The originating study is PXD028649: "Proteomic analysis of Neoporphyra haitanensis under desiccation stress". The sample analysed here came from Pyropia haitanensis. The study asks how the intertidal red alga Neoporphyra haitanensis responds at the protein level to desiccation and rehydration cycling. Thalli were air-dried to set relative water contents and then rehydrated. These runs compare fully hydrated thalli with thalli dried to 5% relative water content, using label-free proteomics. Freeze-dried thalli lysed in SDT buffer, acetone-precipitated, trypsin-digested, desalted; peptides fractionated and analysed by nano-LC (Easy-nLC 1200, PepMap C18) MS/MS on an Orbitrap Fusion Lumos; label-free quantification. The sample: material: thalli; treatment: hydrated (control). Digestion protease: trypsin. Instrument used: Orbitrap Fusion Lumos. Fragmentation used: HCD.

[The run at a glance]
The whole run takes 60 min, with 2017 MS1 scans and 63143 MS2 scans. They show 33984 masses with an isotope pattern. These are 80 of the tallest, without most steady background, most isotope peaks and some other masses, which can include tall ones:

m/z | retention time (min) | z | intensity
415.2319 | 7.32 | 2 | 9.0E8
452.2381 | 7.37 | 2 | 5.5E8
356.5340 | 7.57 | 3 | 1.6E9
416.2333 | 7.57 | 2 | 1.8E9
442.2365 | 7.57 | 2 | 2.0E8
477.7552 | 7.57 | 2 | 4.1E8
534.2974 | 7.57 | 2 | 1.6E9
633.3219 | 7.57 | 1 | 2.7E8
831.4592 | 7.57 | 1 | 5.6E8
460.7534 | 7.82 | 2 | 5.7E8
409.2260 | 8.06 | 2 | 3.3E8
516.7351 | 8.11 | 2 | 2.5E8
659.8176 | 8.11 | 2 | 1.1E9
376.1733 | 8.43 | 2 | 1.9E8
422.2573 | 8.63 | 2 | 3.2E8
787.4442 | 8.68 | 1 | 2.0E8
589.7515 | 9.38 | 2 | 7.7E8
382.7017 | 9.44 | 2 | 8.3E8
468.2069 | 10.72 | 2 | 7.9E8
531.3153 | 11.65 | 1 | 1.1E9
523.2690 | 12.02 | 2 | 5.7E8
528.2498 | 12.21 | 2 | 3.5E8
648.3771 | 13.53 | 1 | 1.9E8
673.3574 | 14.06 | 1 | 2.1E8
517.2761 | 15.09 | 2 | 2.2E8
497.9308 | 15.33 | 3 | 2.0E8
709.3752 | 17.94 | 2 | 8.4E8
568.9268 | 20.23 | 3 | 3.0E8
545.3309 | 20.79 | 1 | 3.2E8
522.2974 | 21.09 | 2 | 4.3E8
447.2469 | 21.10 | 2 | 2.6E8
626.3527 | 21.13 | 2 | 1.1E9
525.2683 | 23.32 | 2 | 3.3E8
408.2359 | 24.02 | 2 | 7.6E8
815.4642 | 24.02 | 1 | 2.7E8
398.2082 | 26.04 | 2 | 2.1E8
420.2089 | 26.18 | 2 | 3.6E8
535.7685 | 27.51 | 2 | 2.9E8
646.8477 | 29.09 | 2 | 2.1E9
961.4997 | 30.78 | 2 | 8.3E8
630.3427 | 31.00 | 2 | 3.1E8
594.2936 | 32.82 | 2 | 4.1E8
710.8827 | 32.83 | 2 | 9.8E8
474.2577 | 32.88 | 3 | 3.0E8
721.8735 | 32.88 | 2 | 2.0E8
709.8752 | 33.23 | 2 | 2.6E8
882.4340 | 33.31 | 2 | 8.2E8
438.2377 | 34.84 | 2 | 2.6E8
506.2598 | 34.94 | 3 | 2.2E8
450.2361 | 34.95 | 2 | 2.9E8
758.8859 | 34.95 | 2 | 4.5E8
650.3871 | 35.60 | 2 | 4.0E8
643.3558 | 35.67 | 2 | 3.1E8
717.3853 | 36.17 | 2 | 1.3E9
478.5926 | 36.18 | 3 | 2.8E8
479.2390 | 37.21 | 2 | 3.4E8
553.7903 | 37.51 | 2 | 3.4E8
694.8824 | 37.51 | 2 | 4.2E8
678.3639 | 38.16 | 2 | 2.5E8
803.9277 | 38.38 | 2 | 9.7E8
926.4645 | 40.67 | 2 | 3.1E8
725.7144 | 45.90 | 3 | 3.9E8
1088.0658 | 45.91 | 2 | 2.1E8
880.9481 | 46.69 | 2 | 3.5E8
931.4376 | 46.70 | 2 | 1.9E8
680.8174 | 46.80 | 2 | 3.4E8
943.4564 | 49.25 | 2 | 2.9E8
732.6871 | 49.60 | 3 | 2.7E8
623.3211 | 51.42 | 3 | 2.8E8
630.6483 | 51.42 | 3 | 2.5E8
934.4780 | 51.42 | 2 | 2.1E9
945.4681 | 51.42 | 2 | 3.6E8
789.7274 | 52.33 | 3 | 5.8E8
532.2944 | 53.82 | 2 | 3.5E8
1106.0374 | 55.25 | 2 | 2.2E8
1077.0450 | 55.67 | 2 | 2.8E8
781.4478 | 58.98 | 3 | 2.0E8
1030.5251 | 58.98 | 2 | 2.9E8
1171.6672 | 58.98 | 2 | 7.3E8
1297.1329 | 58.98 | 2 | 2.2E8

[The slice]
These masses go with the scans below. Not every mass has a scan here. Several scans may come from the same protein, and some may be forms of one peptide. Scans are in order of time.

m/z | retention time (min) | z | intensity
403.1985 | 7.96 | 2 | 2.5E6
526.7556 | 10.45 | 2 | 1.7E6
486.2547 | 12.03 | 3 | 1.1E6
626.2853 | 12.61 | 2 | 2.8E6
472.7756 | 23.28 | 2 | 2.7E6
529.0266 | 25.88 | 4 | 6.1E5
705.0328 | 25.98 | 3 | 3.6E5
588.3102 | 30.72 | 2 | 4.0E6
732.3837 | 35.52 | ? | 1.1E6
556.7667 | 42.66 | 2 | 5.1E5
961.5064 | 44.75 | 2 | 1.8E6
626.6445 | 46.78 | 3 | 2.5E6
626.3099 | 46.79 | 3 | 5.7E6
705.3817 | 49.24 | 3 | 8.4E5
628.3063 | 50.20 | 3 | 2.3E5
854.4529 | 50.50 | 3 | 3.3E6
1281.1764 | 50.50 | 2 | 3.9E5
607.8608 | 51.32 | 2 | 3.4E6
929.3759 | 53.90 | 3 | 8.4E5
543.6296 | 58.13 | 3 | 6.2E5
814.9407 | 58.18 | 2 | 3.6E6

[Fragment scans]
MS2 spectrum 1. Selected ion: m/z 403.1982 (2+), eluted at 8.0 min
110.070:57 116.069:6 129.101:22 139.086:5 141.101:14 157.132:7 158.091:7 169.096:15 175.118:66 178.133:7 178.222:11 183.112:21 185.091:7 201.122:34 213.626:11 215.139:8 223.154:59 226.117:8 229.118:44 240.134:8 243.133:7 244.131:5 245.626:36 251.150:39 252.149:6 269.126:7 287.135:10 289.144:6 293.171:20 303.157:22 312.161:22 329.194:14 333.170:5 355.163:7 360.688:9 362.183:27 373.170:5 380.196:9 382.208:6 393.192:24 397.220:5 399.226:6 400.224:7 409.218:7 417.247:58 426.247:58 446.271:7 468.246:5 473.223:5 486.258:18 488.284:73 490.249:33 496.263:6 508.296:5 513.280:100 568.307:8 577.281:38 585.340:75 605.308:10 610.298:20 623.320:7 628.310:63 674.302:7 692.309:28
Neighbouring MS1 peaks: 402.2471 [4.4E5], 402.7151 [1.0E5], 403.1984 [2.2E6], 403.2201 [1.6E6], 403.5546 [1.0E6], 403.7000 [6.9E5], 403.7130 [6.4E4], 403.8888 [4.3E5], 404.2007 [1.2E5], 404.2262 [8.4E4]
Fragment assignments:
  513.280 y5-CH4SO
  175.118 y1
  628.310 y6-CH4SO
  426.247 y4-CH4SO
  229.118 b2
  577.281 y5
  245.626 y4 2+
  201.122 a2
  490.249 y4
  692.309 y6
  393.192 y3
  329.194 y3-CH4SO
  213.626 y4-CH4SO 2+
  674.302 y6-H2O
  158.091 y1-NH3
  289.144 y5 2+
  473.223 y4-NH3
Candidate peptides:
* LDSPAM(ox)R [near certain]
Source protein: Uncharacterized protein (I4F81_008238, A0ACC3C6D4, Pyropia yezoensis)

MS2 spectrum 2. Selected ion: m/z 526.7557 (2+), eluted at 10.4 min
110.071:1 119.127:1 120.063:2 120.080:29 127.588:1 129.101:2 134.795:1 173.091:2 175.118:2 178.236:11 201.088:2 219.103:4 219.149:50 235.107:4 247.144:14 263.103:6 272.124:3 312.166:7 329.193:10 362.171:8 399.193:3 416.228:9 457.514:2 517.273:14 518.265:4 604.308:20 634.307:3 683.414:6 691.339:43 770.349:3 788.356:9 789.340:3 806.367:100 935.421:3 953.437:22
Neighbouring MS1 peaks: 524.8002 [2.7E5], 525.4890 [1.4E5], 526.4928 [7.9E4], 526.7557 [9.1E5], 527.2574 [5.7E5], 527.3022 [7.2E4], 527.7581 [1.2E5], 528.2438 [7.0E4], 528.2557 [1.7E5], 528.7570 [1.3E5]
Fragment assignments:
  806.367 y8
  219.149 a2
  691.339 y7
  120.080 immonium F
  953.437 y9
  604.308 y6
  517.273 y5
  247.144 b2
  329.193 y3
  416.228 y4
  788.356 y8-H2O
  362.171 b3
  312.166 y3-NH3
  263.103 internal FD
  235.107 internal FD-CO
  935.421 y9-H2O
  789.340 y8-NH3
  175.118 y1
Candidate peptides:
* VFDSSTSPGR [near certain]
Source protein: Uncharacterized protein (I4F81_008503, A0ACC3C730, Pyropia yezoensis)

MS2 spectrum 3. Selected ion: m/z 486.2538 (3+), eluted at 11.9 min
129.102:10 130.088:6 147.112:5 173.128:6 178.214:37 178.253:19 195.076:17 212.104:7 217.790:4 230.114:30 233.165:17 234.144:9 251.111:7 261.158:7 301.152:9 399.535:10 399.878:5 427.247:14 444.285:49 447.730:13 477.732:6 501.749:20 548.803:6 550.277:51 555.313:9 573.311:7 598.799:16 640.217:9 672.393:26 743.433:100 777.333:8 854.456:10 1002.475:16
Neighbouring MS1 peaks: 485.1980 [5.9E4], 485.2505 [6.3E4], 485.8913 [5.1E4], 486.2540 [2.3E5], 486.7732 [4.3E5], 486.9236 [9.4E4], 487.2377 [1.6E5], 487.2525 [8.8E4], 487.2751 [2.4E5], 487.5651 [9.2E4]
Fragment assignments:
  550.277 y9 2+
  501.749 y8 2+
  233.165 a2
  1002.475 y8
  598.799 y10 2+
  399.535 y10 3+
  777.333 y6
  261.158 b2
Candidate peptides:
* FLPPPKEEENTR [likely]
Source protein: Uncharacterized protein (I4F81_011787, A0ACC3CGL0, Pyropia yezoensis), if the peptide is right

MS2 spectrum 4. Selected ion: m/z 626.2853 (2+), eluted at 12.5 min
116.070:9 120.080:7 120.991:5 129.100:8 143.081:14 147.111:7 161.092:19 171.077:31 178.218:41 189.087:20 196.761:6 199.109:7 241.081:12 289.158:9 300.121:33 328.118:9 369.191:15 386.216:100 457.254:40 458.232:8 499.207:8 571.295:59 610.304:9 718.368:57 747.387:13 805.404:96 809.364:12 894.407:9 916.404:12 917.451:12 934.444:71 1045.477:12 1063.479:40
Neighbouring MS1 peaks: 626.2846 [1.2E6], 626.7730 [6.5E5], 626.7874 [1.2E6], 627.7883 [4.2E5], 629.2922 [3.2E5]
Fragment assignments:
  386.216 y4
  805.404 y8
  934.444 y9
  571.295 y6
  718.368 y7
  457.254 y5
  1063.479 y10
  300.121 b3-H2O
  171.077 b2-H2O
  189.087 b2
  161.092 a2
  369.191 y4-NH3
  1045.477 y10-H2O
  289.158 y3
  120.080 immonium F
Candidate peptides:
* STEESFNAPGGR [near certain]
Source protein: Uncharacterized protein (I4F81_000603, A0ACC3BJ39, Pyropia yezoensis)

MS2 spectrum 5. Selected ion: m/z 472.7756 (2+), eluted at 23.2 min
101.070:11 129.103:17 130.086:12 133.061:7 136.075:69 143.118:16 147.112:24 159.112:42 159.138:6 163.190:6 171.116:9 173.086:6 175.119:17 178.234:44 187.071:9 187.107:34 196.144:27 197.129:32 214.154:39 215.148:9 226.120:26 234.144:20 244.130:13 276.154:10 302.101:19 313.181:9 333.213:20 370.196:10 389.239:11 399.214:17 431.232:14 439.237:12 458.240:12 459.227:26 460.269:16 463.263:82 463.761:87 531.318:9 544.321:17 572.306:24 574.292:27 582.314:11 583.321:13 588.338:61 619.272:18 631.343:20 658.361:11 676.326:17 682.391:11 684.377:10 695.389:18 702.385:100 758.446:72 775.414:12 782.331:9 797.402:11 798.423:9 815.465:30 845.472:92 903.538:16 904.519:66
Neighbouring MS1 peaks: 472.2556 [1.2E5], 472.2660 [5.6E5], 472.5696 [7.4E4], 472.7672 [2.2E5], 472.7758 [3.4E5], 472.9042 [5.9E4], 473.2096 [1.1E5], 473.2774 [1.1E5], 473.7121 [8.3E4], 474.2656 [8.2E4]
Fragment assignments:
  845.472 y9
  463.761 parent-H2O 2+
  758.446 y8
  588.338 y6
  159.112 a2
  187.107 b2
  226.120 b3-H2O
  147.112 y1
  129.103 y1-H2O
  460.269 y4
  244.130 b3
  130.086 y1-NH3
  389.239 y3
  276.154 y2
  798.423 b9
  531.318 y5
Candidate peptides:
* VSGLGAALEK [near certain]
Source protein: Uncharacterized protein (I4F81_000603, A0ACC3BJ39, Pyropia yezoensis)

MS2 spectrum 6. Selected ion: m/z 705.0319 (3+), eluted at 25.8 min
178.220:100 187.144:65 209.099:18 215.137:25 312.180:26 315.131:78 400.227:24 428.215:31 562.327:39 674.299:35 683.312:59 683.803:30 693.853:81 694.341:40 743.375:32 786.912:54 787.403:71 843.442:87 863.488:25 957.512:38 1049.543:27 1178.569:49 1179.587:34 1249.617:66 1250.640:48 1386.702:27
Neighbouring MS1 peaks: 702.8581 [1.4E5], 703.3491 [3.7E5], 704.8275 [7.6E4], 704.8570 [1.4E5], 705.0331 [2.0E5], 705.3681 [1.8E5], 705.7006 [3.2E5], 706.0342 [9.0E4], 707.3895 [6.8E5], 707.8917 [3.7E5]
Fragment assignments:
  843.442 y15 2+
  693.853 y12 2+
  315.131 b4
  1249.617 y11
  786.912 y14 2+
  1178.569 y10
  562.327 y4
  957.512 y17 2+
  743.375 y13 2+
  428.215 b5
  1386.702 y12
  1049.543 y9
  312.180 y2
  863.488 y7
Candidate peptides:
* AGADIISVHAEGESTIHLHR [near certain]
Source protein: Uncharacterized protein (I4F81_005787, A0ACC3BZE2, Pyropia yezoensis)

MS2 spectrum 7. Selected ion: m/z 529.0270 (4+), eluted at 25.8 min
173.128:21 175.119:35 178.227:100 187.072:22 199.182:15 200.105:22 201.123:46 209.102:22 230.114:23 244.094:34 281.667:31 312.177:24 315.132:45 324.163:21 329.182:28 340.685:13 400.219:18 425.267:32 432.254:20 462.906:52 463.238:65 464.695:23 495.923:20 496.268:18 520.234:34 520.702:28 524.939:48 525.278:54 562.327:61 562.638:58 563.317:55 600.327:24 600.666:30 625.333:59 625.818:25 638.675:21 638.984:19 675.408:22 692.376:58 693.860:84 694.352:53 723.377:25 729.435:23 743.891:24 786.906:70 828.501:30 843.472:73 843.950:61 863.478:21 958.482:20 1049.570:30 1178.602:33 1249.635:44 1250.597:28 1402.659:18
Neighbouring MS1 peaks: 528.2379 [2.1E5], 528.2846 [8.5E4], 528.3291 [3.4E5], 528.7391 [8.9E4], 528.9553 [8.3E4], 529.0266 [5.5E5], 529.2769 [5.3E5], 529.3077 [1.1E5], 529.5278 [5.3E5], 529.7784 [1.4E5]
Same neutral mass as scan 6, in a different charge state and at about the same time. The peaks in common include scan 6's b4, y2, y4, y7, y11, y12 2+ and y14 2+.
Fragment assignments:
  693.860 y12 2+
  786.906 y14 2+
  463.238 y12 3+ iso1
  562.327 y4
  625.333 y11 2+
  562.638 y15 3+
  525.278 y9 2+
  462.906 y12 3+
  524.939 y14 3+
  201.123 internal IS
  315.132 b4
  1249.635 y11
  175.119 y1
  244.094 internal GAD
  1178.602 y10
  425.267 y3
  281.667 y4 2+
  600.666 y16 3+ iso1
  1049.570 y9
  1250.597 b13
  625.818 b13 2+
  312.177 y2
  600.327 y16 3+
  200.105 b3
  675.408 y5
  187.072 internal AD
  863.478 y7
  638.675 y17 3+
  495.923 y13 3+
  432.254 y7 2+
Candidate peptides:
* AGADIISVHAEGESTIHLHR [near certain]
Source protein: Uncharacterized protein (I4F81_005787, A0ACC3BZE2, Pyropia yezoensis)

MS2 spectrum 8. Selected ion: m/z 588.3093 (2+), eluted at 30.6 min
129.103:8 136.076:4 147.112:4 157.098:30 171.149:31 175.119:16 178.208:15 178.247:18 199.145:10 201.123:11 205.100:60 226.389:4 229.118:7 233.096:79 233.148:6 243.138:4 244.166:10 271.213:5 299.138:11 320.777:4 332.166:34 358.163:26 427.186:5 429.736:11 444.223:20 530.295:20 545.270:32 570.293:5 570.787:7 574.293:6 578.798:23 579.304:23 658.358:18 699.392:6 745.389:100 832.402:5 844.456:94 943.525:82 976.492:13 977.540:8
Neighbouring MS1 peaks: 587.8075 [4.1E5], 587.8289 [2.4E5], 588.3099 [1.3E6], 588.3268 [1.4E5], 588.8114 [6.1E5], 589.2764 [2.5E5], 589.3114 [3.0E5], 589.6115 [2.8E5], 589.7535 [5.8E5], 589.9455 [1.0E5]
Fragment assignments:
  745.389 y7
  844.456 y8
  943.525 y9
  233.096 b2
  205.100 a2
  332.166 b3
  545.270 y5
  171.149 internal VV-CO
  579.304 parent-H2O 2+
  444.223 y4
  658.358 y6
  175.119 y1
  201.123 internal SL
  199.145 internal VV
Candidate peptides:
* TMVVSLTGPDR [near certain]
Source protein: Uncharacterized protein (I4F81_000603, A0ACC3BJ39, Pyropia yezoensis)

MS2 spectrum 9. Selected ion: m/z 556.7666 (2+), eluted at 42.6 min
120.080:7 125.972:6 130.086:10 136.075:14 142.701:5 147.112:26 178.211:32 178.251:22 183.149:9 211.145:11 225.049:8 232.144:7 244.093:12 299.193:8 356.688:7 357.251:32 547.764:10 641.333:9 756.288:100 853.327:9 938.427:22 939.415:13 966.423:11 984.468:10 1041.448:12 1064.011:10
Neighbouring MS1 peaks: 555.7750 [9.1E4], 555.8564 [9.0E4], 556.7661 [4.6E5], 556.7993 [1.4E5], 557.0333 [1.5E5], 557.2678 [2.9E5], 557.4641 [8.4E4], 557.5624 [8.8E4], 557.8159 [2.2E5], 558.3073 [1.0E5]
Fragment assignments:
  756.288 b7
  357.251 y3
  147.112 y1
  938.427 a9
  244.093 b3
  966.423 b9
  211.145 internal PL
  130.086 y1-NH3
  984.468 y8
  547.764 parent-H2O 2+
  641.333 y5
  183.149 internal PL-CO
  853.327 b8
  120.080 immonium F
Candidate peptides:
* AGDLDFDPLK + a sodium ion in place of a proton (+21.982 Da) (site open) [very likely]
Source protein: Uncharacterized protein (I4F81_008238, A0ACC3C6D4, Pyropia yezoensis)

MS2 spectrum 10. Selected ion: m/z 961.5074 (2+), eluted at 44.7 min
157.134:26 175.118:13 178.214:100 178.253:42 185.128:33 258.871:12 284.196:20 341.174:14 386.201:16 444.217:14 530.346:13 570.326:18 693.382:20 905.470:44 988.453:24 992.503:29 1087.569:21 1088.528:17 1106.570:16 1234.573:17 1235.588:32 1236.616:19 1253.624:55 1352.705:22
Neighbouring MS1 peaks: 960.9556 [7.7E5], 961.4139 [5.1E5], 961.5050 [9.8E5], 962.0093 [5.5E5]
Fragment assignments:
  1253.624 y11
  905.470 y8
  185.128 b2
  1235.588 y11-H2O
  992.503 y9
  157.134 a2
  1352.705 y12
  284.196 b3
  693.382 y6
  570.326 b7
  1088.528 y10-H2O
  1106.570 y10
Candidate peptides:
* ALVAGSAVFNSPDYAQAIK [very likely]
Source protein: Uncharacterized protein (I4F81_005787, A0ACC3BZE2, Pyropia yezoensis)

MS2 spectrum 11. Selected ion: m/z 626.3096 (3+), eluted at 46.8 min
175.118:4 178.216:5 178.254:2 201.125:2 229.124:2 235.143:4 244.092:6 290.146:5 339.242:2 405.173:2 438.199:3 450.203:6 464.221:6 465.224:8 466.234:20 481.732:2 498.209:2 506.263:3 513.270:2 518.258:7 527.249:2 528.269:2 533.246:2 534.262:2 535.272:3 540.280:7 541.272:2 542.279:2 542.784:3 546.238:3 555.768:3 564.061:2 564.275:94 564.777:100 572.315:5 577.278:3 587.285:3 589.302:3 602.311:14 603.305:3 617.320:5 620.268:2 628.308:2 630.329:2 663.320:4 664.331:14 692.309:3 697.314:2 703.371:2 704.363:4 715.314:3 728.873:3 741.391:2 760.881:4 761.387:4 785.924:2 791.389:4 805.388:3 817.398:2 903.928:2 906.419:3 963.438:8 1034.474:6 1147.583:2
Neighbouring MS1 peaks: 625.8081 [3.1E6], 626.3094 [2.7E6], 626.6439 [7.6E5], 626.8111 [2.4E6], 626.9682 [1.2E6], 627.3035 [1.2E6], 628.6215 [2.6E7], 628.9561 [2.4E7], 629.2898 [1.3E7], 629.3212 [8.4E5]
Relative to scan 1, this peptide measures about 1071.53 Da heavier. The peaks in common include that scan's y1, y5 and y6.
Fragment assignments:
  244.092 b3
  572.315 y10 2+
  175.118 y1
  761.387 y13 2+ iso1
  760.881 y13 2+
  577.278 y5
  805.388 y7
  728.873 y13-CH4SO 2+
  692.309 y6
  703.371 y12 2+
  741.391 y7-CH4SO
  628.308 y6-CH4SO
Candidate peptides:
* AGDLDFDPLKLDSPAM(ox)R [very likely]
Source protein: Uncharacterized protein (I4F81_008238, A0ACC3C6D4, Pyropia yezoensis)

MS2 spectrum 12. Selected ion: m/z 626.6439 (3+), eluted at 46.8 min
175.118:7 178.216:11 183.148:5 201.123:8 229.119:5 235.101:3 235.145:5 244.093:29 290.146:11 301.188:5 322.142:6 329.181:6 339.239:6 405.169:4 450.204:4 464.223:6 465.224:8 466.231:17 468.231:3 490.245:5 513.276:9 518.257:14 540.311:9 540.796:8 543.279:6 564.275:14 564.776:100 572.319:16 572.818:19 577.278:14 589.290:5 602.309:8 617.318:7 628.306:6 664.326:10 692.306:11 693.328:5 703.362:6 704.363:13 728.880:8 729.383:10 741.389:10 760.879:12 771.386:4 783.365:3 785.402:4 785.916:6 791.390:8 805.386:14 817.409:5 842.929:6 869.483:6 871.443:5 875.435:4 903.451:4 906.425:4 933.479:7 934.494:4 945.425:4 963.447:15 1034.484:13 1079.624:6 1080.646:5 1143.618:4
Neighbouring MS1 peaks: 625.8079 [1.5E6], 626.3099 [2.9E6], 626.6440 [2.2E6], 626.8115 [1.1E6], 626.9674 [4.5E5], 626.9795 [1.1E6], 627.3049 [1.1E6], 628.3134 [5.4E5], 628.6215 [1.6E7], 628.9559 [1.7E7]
Fragment assignments:
  244.093 b3
  572.818 y10 2+ iso1
  572.319 y10 2+
  577.278 y5
  805.386 y7
  760.879 y13 2+
  692.306 y6
  741.389 y7-CH4SO
  729.383 y13-CH4SO 2+ iso1
  540.311 y10-CH4SO 2+
  513.276 y5-CH4SO
  728.880 y13-CH4SO 2+
  175.118 y1
  933.479 y8
  703.362 y12 2+
  628.306 y6-CH4SO
  869.483 y8-CH4SO
  1079.624 y10-CH4SO
  339.239 internal PLK
  490.245 y4
  871.443 y16-CH4SO 2+
  817.409 y14 2+
  1143.618 y10
  903.451 y16 2+
Candidate peptides:
* AGDLDFDPLKLDSPAM(ox)R as its M+1 isotope [near certain]
Source protein: Uncharacterized protein (I4F81_008238, A0ACC3C6D4, Pyropia yezoensis)

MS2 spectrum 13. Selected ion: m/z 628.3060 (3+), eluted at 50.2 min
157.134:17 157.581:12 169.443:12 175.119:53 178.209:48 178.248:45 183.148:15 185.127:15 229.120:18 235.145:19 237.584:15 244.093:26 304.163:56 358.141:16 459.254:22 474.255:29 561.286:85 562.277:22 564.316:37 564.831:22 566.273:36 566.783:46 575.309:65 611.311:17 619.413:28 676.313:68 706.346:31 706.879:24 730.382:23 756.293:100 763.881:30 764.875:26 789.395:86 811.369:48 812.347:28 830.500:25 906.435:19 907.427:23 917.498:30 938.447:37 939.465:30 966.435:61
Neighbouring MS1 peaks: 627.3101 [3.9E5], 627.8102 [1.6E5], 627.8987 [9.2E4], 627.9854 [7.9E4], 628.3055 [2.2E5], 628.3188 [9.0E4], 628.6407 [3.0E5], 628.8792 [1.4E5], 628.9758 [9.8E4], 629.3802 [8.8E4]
Compared with scan 9, the neutral mass is about 770.38 Da heavier. Recurring here: scan 9's b3, b7 and b9. Shifted by that mass: that scan's y1 to 917.498 (y8 here).
Fragment assignments:
  756.293 b7
  789.395 y7
  561.286 y5
  676.313 y6
  966.435 b9
  175.119 y1
  564.316 y10 2+
  706.346 y12 2+
  763.881 y13 2+
  917.498 y8
  474.255 y4
  244.093 b3
  459.254 y8 2+
  906.435 y16 2+
  229.120 y4-NH3 2+
Candidate peptides:
* AGDLDFDPLKLDSPAMR + a sodium ion in place of a proton (+21.982 Da) (site open) [very likely]
Source protein: Uncharacterized protein (I4F81_008238, A0ACC3C6D4, Pyropia yezoensis)

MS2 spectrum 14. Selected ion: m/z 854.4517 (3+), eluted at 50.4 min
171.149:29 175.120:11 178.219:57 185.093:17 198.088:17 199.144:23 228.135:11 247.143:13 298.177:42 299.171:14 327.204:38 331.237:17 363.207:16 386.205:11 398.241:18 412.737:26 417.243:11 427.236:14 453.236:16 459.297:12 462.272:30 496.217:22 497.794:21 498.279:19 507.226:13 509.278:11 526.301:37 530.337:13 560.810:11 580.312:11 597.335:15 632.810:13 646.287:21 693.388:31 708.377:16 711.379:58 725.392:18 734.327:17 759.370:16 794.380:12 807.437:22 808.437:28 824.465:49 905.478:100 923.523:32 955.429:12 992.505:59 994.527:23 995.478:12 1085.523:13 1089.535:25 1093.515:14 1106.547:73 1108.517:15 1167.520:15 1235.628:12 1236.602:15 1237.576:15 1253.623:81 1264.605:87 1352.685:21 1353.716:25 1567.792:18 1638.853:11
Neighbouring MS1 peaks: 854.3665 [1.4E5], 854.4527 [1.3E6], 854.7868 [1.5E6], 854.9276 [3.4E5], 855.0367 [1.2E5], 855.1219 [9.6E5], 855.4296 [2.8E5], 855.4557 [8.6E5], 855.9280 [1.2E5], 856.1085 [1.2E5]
Against scan 10, this peptide measures about 639.33 Da heavier. The peaks in common include scan 10's y6, y8, y9, y10, y11 and y12. Shifted by that mass: that scan's b2 to 824.465 (b9 here), b3 to 923.523 (b10 here).
Fragment assignments:
  905.478 y8
  1253.623 y11
  1106.547 y10
  992.505 y9
  711.379 b8
  824.465 b9
  327.204 b3
  526.301 b6
  923.523 b10
  693.388 y6
  171.149 a2
  1089.535 y10-NH3
  199.144 b2
  807.437 b9-NH3
  1352.685 y12
  646.287 internal PDYAQA
  398.241 b4
  1567.792 y15
  331.237 y3
  185.093 internal SP
  453.236 y8 2+
  1236.602 y11-NH3
  299.171 internal VQA
  247.143 internal VF
  530.337 y5
  459.297 y4
  1235.628 y11-H2O
  1638.853 b18-H2O
  228.135 internal VQ
  509.278 b6-NH3
Candidate peptides:
* VVQAGANALVAGSAVFNSPDYAQAIK [very likely]
* VVQAGAANLVAGSAVFNSPDYAQAIK [long shot]
Source protein: Uncharacterized protein (I4F81_005787, A0ACC3BZE2, Pyropia yezoensis)

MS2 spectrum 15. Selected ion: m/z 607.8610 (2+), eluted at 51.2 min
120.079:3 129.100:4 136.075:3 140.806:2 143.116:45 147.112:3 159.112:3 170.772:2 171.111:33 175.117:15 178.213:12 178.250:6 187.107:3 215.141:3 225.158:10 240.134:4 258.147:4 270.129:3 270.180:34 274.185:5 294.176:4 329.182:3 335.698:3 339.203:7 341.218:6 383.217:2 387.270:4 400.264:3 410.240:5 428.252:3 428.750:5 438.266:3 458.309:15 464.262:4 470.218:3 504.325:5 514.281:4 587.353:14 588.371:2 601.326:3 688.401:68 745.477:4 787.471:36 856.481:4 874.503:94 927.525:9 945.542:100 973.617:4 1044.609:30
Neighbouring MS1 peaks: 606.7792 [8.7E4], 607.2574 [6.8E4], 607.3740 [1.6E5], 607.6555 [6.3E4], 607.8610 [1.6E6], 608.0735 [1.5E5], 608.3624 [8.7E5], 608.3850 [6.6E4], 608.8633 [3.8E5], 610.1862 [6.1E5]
Fragment assignments:
  945.542 y9
  874.503 y8
  688.401 y6
  143.116 a2
  787.471 y7
  270.180 b3
  171.111 b2
  1044.609 y10
  175.117 y1
  458.309 y4
  587.353 y5
  927.525 y9-H2O
  341.218 b4
  428.750 y8-H2O 2+
  274.185 y2
  410.240 b5-H2O
  258.147 internal VAS
  856.481 y8-H2O
  387.270 y3
  240.134 internal VAS-H2O
  464.262 y9-H2O 2+
  159.112 internal SV-CO
  187.107 internal SV
  428.252 b5
  335.698 y6-H2O 2+
Candidate peptides:
* GIVASVTEALVR [near certain]
Source protein: Uncharacterized protein (I4F81_000603, A0ACC3BJ39, Pyropia yezoensis)

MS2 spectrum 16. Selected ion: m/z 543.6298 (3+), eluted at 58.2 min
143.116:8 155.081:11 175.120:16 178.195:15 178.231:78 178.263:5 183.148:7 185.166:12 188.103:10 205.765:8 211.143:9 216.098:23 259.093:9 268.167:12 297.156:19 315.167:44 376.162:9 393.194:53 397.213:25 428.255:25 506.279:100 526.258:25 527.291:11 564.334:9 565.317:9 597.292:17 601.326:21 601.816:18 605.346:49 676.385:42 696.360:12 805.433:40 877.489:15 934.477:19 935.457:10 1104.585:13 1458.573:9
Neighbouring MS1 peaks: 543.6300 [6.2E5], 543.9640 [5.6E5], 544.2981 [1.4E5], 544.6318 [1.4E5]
Fragment assignments:
  506.279 y4
  393.194 y3
  605.346 y5
  315.167 b3
  676.385 y6
  805.433 y7
  397.213 internal PGLE
  428.255 b4
  526.258 internal PGLEE
  216.098 b2
  601.326 y11 2+
  297.156 b3-H2O
  934.477 y8
  597.292 internal PGLEEA
  175.120 y1
  1104.585 y10
  268.167 internal IPG
  155.081 internal PG
  188.103 a2
  376.162 y3-NH3
  259.093 internal EE
Candidate peptides:
* NTVIPGLEEAVLSMR [near certain]
Source protein: Uncharacterized protein (I4F81_008503, A0ACC3C730, Pyropia yezoensis)

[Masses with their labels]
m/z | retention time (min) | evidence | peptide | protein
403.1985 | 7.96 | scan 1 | LDSPAM(ox)R | Uncharacterized protein (A0ACC3C6D4)
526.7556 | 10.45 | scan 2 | VFDSSTSPGR | Uncharacterized protein (A0ACC3C730)
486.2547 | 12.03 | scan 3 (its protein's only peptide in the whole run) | FLPPPKEEENTR (uncertain) | Uncharacterized protein (A0ACC3CGL0), if the peptide is right (rests on one peptide)
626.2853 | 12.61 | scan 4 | STEESFNAPGGR | Uncharacterized protein (A0ACC3BJ39)
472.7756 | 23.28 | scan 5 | VSGLGAALEK | Uncharacterized protein (A0ACC3BJ39)
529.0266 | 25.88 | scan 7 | AGADIISVHAEGESTIHLHR | Uncharacterized protein (A0ACC3BZE2)
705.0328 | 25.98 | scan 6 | AGADIISVHAEGESTIHLHR | Uncharacterized protein (A0ACC3BZE2)
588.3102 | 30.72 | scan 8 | TMVVSLTGPDR | Uncharacterized protein (A0ACC3BJ39)
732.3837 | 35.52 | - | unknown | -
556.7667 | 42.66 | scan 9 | AGDLDFDPLK, carrying a sodium ion in place of a proton (+21.982 Da) at an undetermined site | Uncharacterized protein (A0ACC3C6D4)
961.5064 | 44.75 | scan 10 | ALVAGSAVFNSPDYAQAIK | Uncharacterized protein (A0ACC3BZE2)
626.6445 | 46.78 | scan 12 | AGDLDFDPLKLDSPAM(ox)R as its M+1 isotope | Uncharacterized protein (A0ACC3C6D4)
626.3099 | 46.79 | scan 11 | AGDLDFDPLKLDSPAM(ox)R | Uncharacterized protein (A0ACC3C6D4)
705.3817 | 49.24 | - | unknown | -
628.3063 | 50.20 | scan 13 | AGDLDFDPLKLDSPAMR plus a sodium ion in place of a proton (+21.982 Da), site not determined | Uncharacterized protein (A0ACC3C6D4)
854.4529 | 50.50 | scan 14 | VVQAGANALVAGSAVFNSPDYAQAIK | Uncharacterized protein (A0ACC3BZE2)
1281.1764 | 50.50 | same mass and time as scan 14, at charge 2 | VVQAGANALVAGSAVFNSPDYAQAIK | Uncharacterized protein (A0ACC3BZE2)
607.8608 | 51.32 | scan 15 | GIVASVTEALVR | Uncharacterized protein (A0ACC3BJ39)
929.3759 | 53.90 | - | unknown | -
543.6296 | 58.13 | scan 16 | NTVIPGLEEAVLSMR | Uncharacterized protein (A0ACC3C730)
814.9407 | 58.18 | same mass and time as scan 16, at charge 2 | NTVIPGLEEAVLSMR | Uncharacterized protein (A0ACC3C730)

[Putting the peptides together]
- Scans 1, 9, 11, 12 and 13: 3 peptides of Uncharacterized protein (I4F81_008238, A0ACC3C6D4, Pyropia yezoensis). These scans cover residues 195-211 of its 247 residues.
- Scans 2 and 16: 2 peptides of Uncharacterized protein (I4F81_008503, A0ACC3C730, Pyropia yezoensis). These scans cover residues 117-126 and 136-150 of its 201 residues.
- Scans 4, 5, 8 and 15: 4 peptides of Uncharacterized protein (I4F81_000603, A0ACC3BJ39, Pyropia yezoensis). These scans cover residues 40-62, 158-169 and 205-214 of its 240 residues.
- Scans 6, 7, 10 and 14: 3 peptides of Uncharacterized protein (I4F81_005787, A0ACC3BZE2, Pyropia yezoensis). These scans cover residues 131-150 and 238-263 of its 274 residues.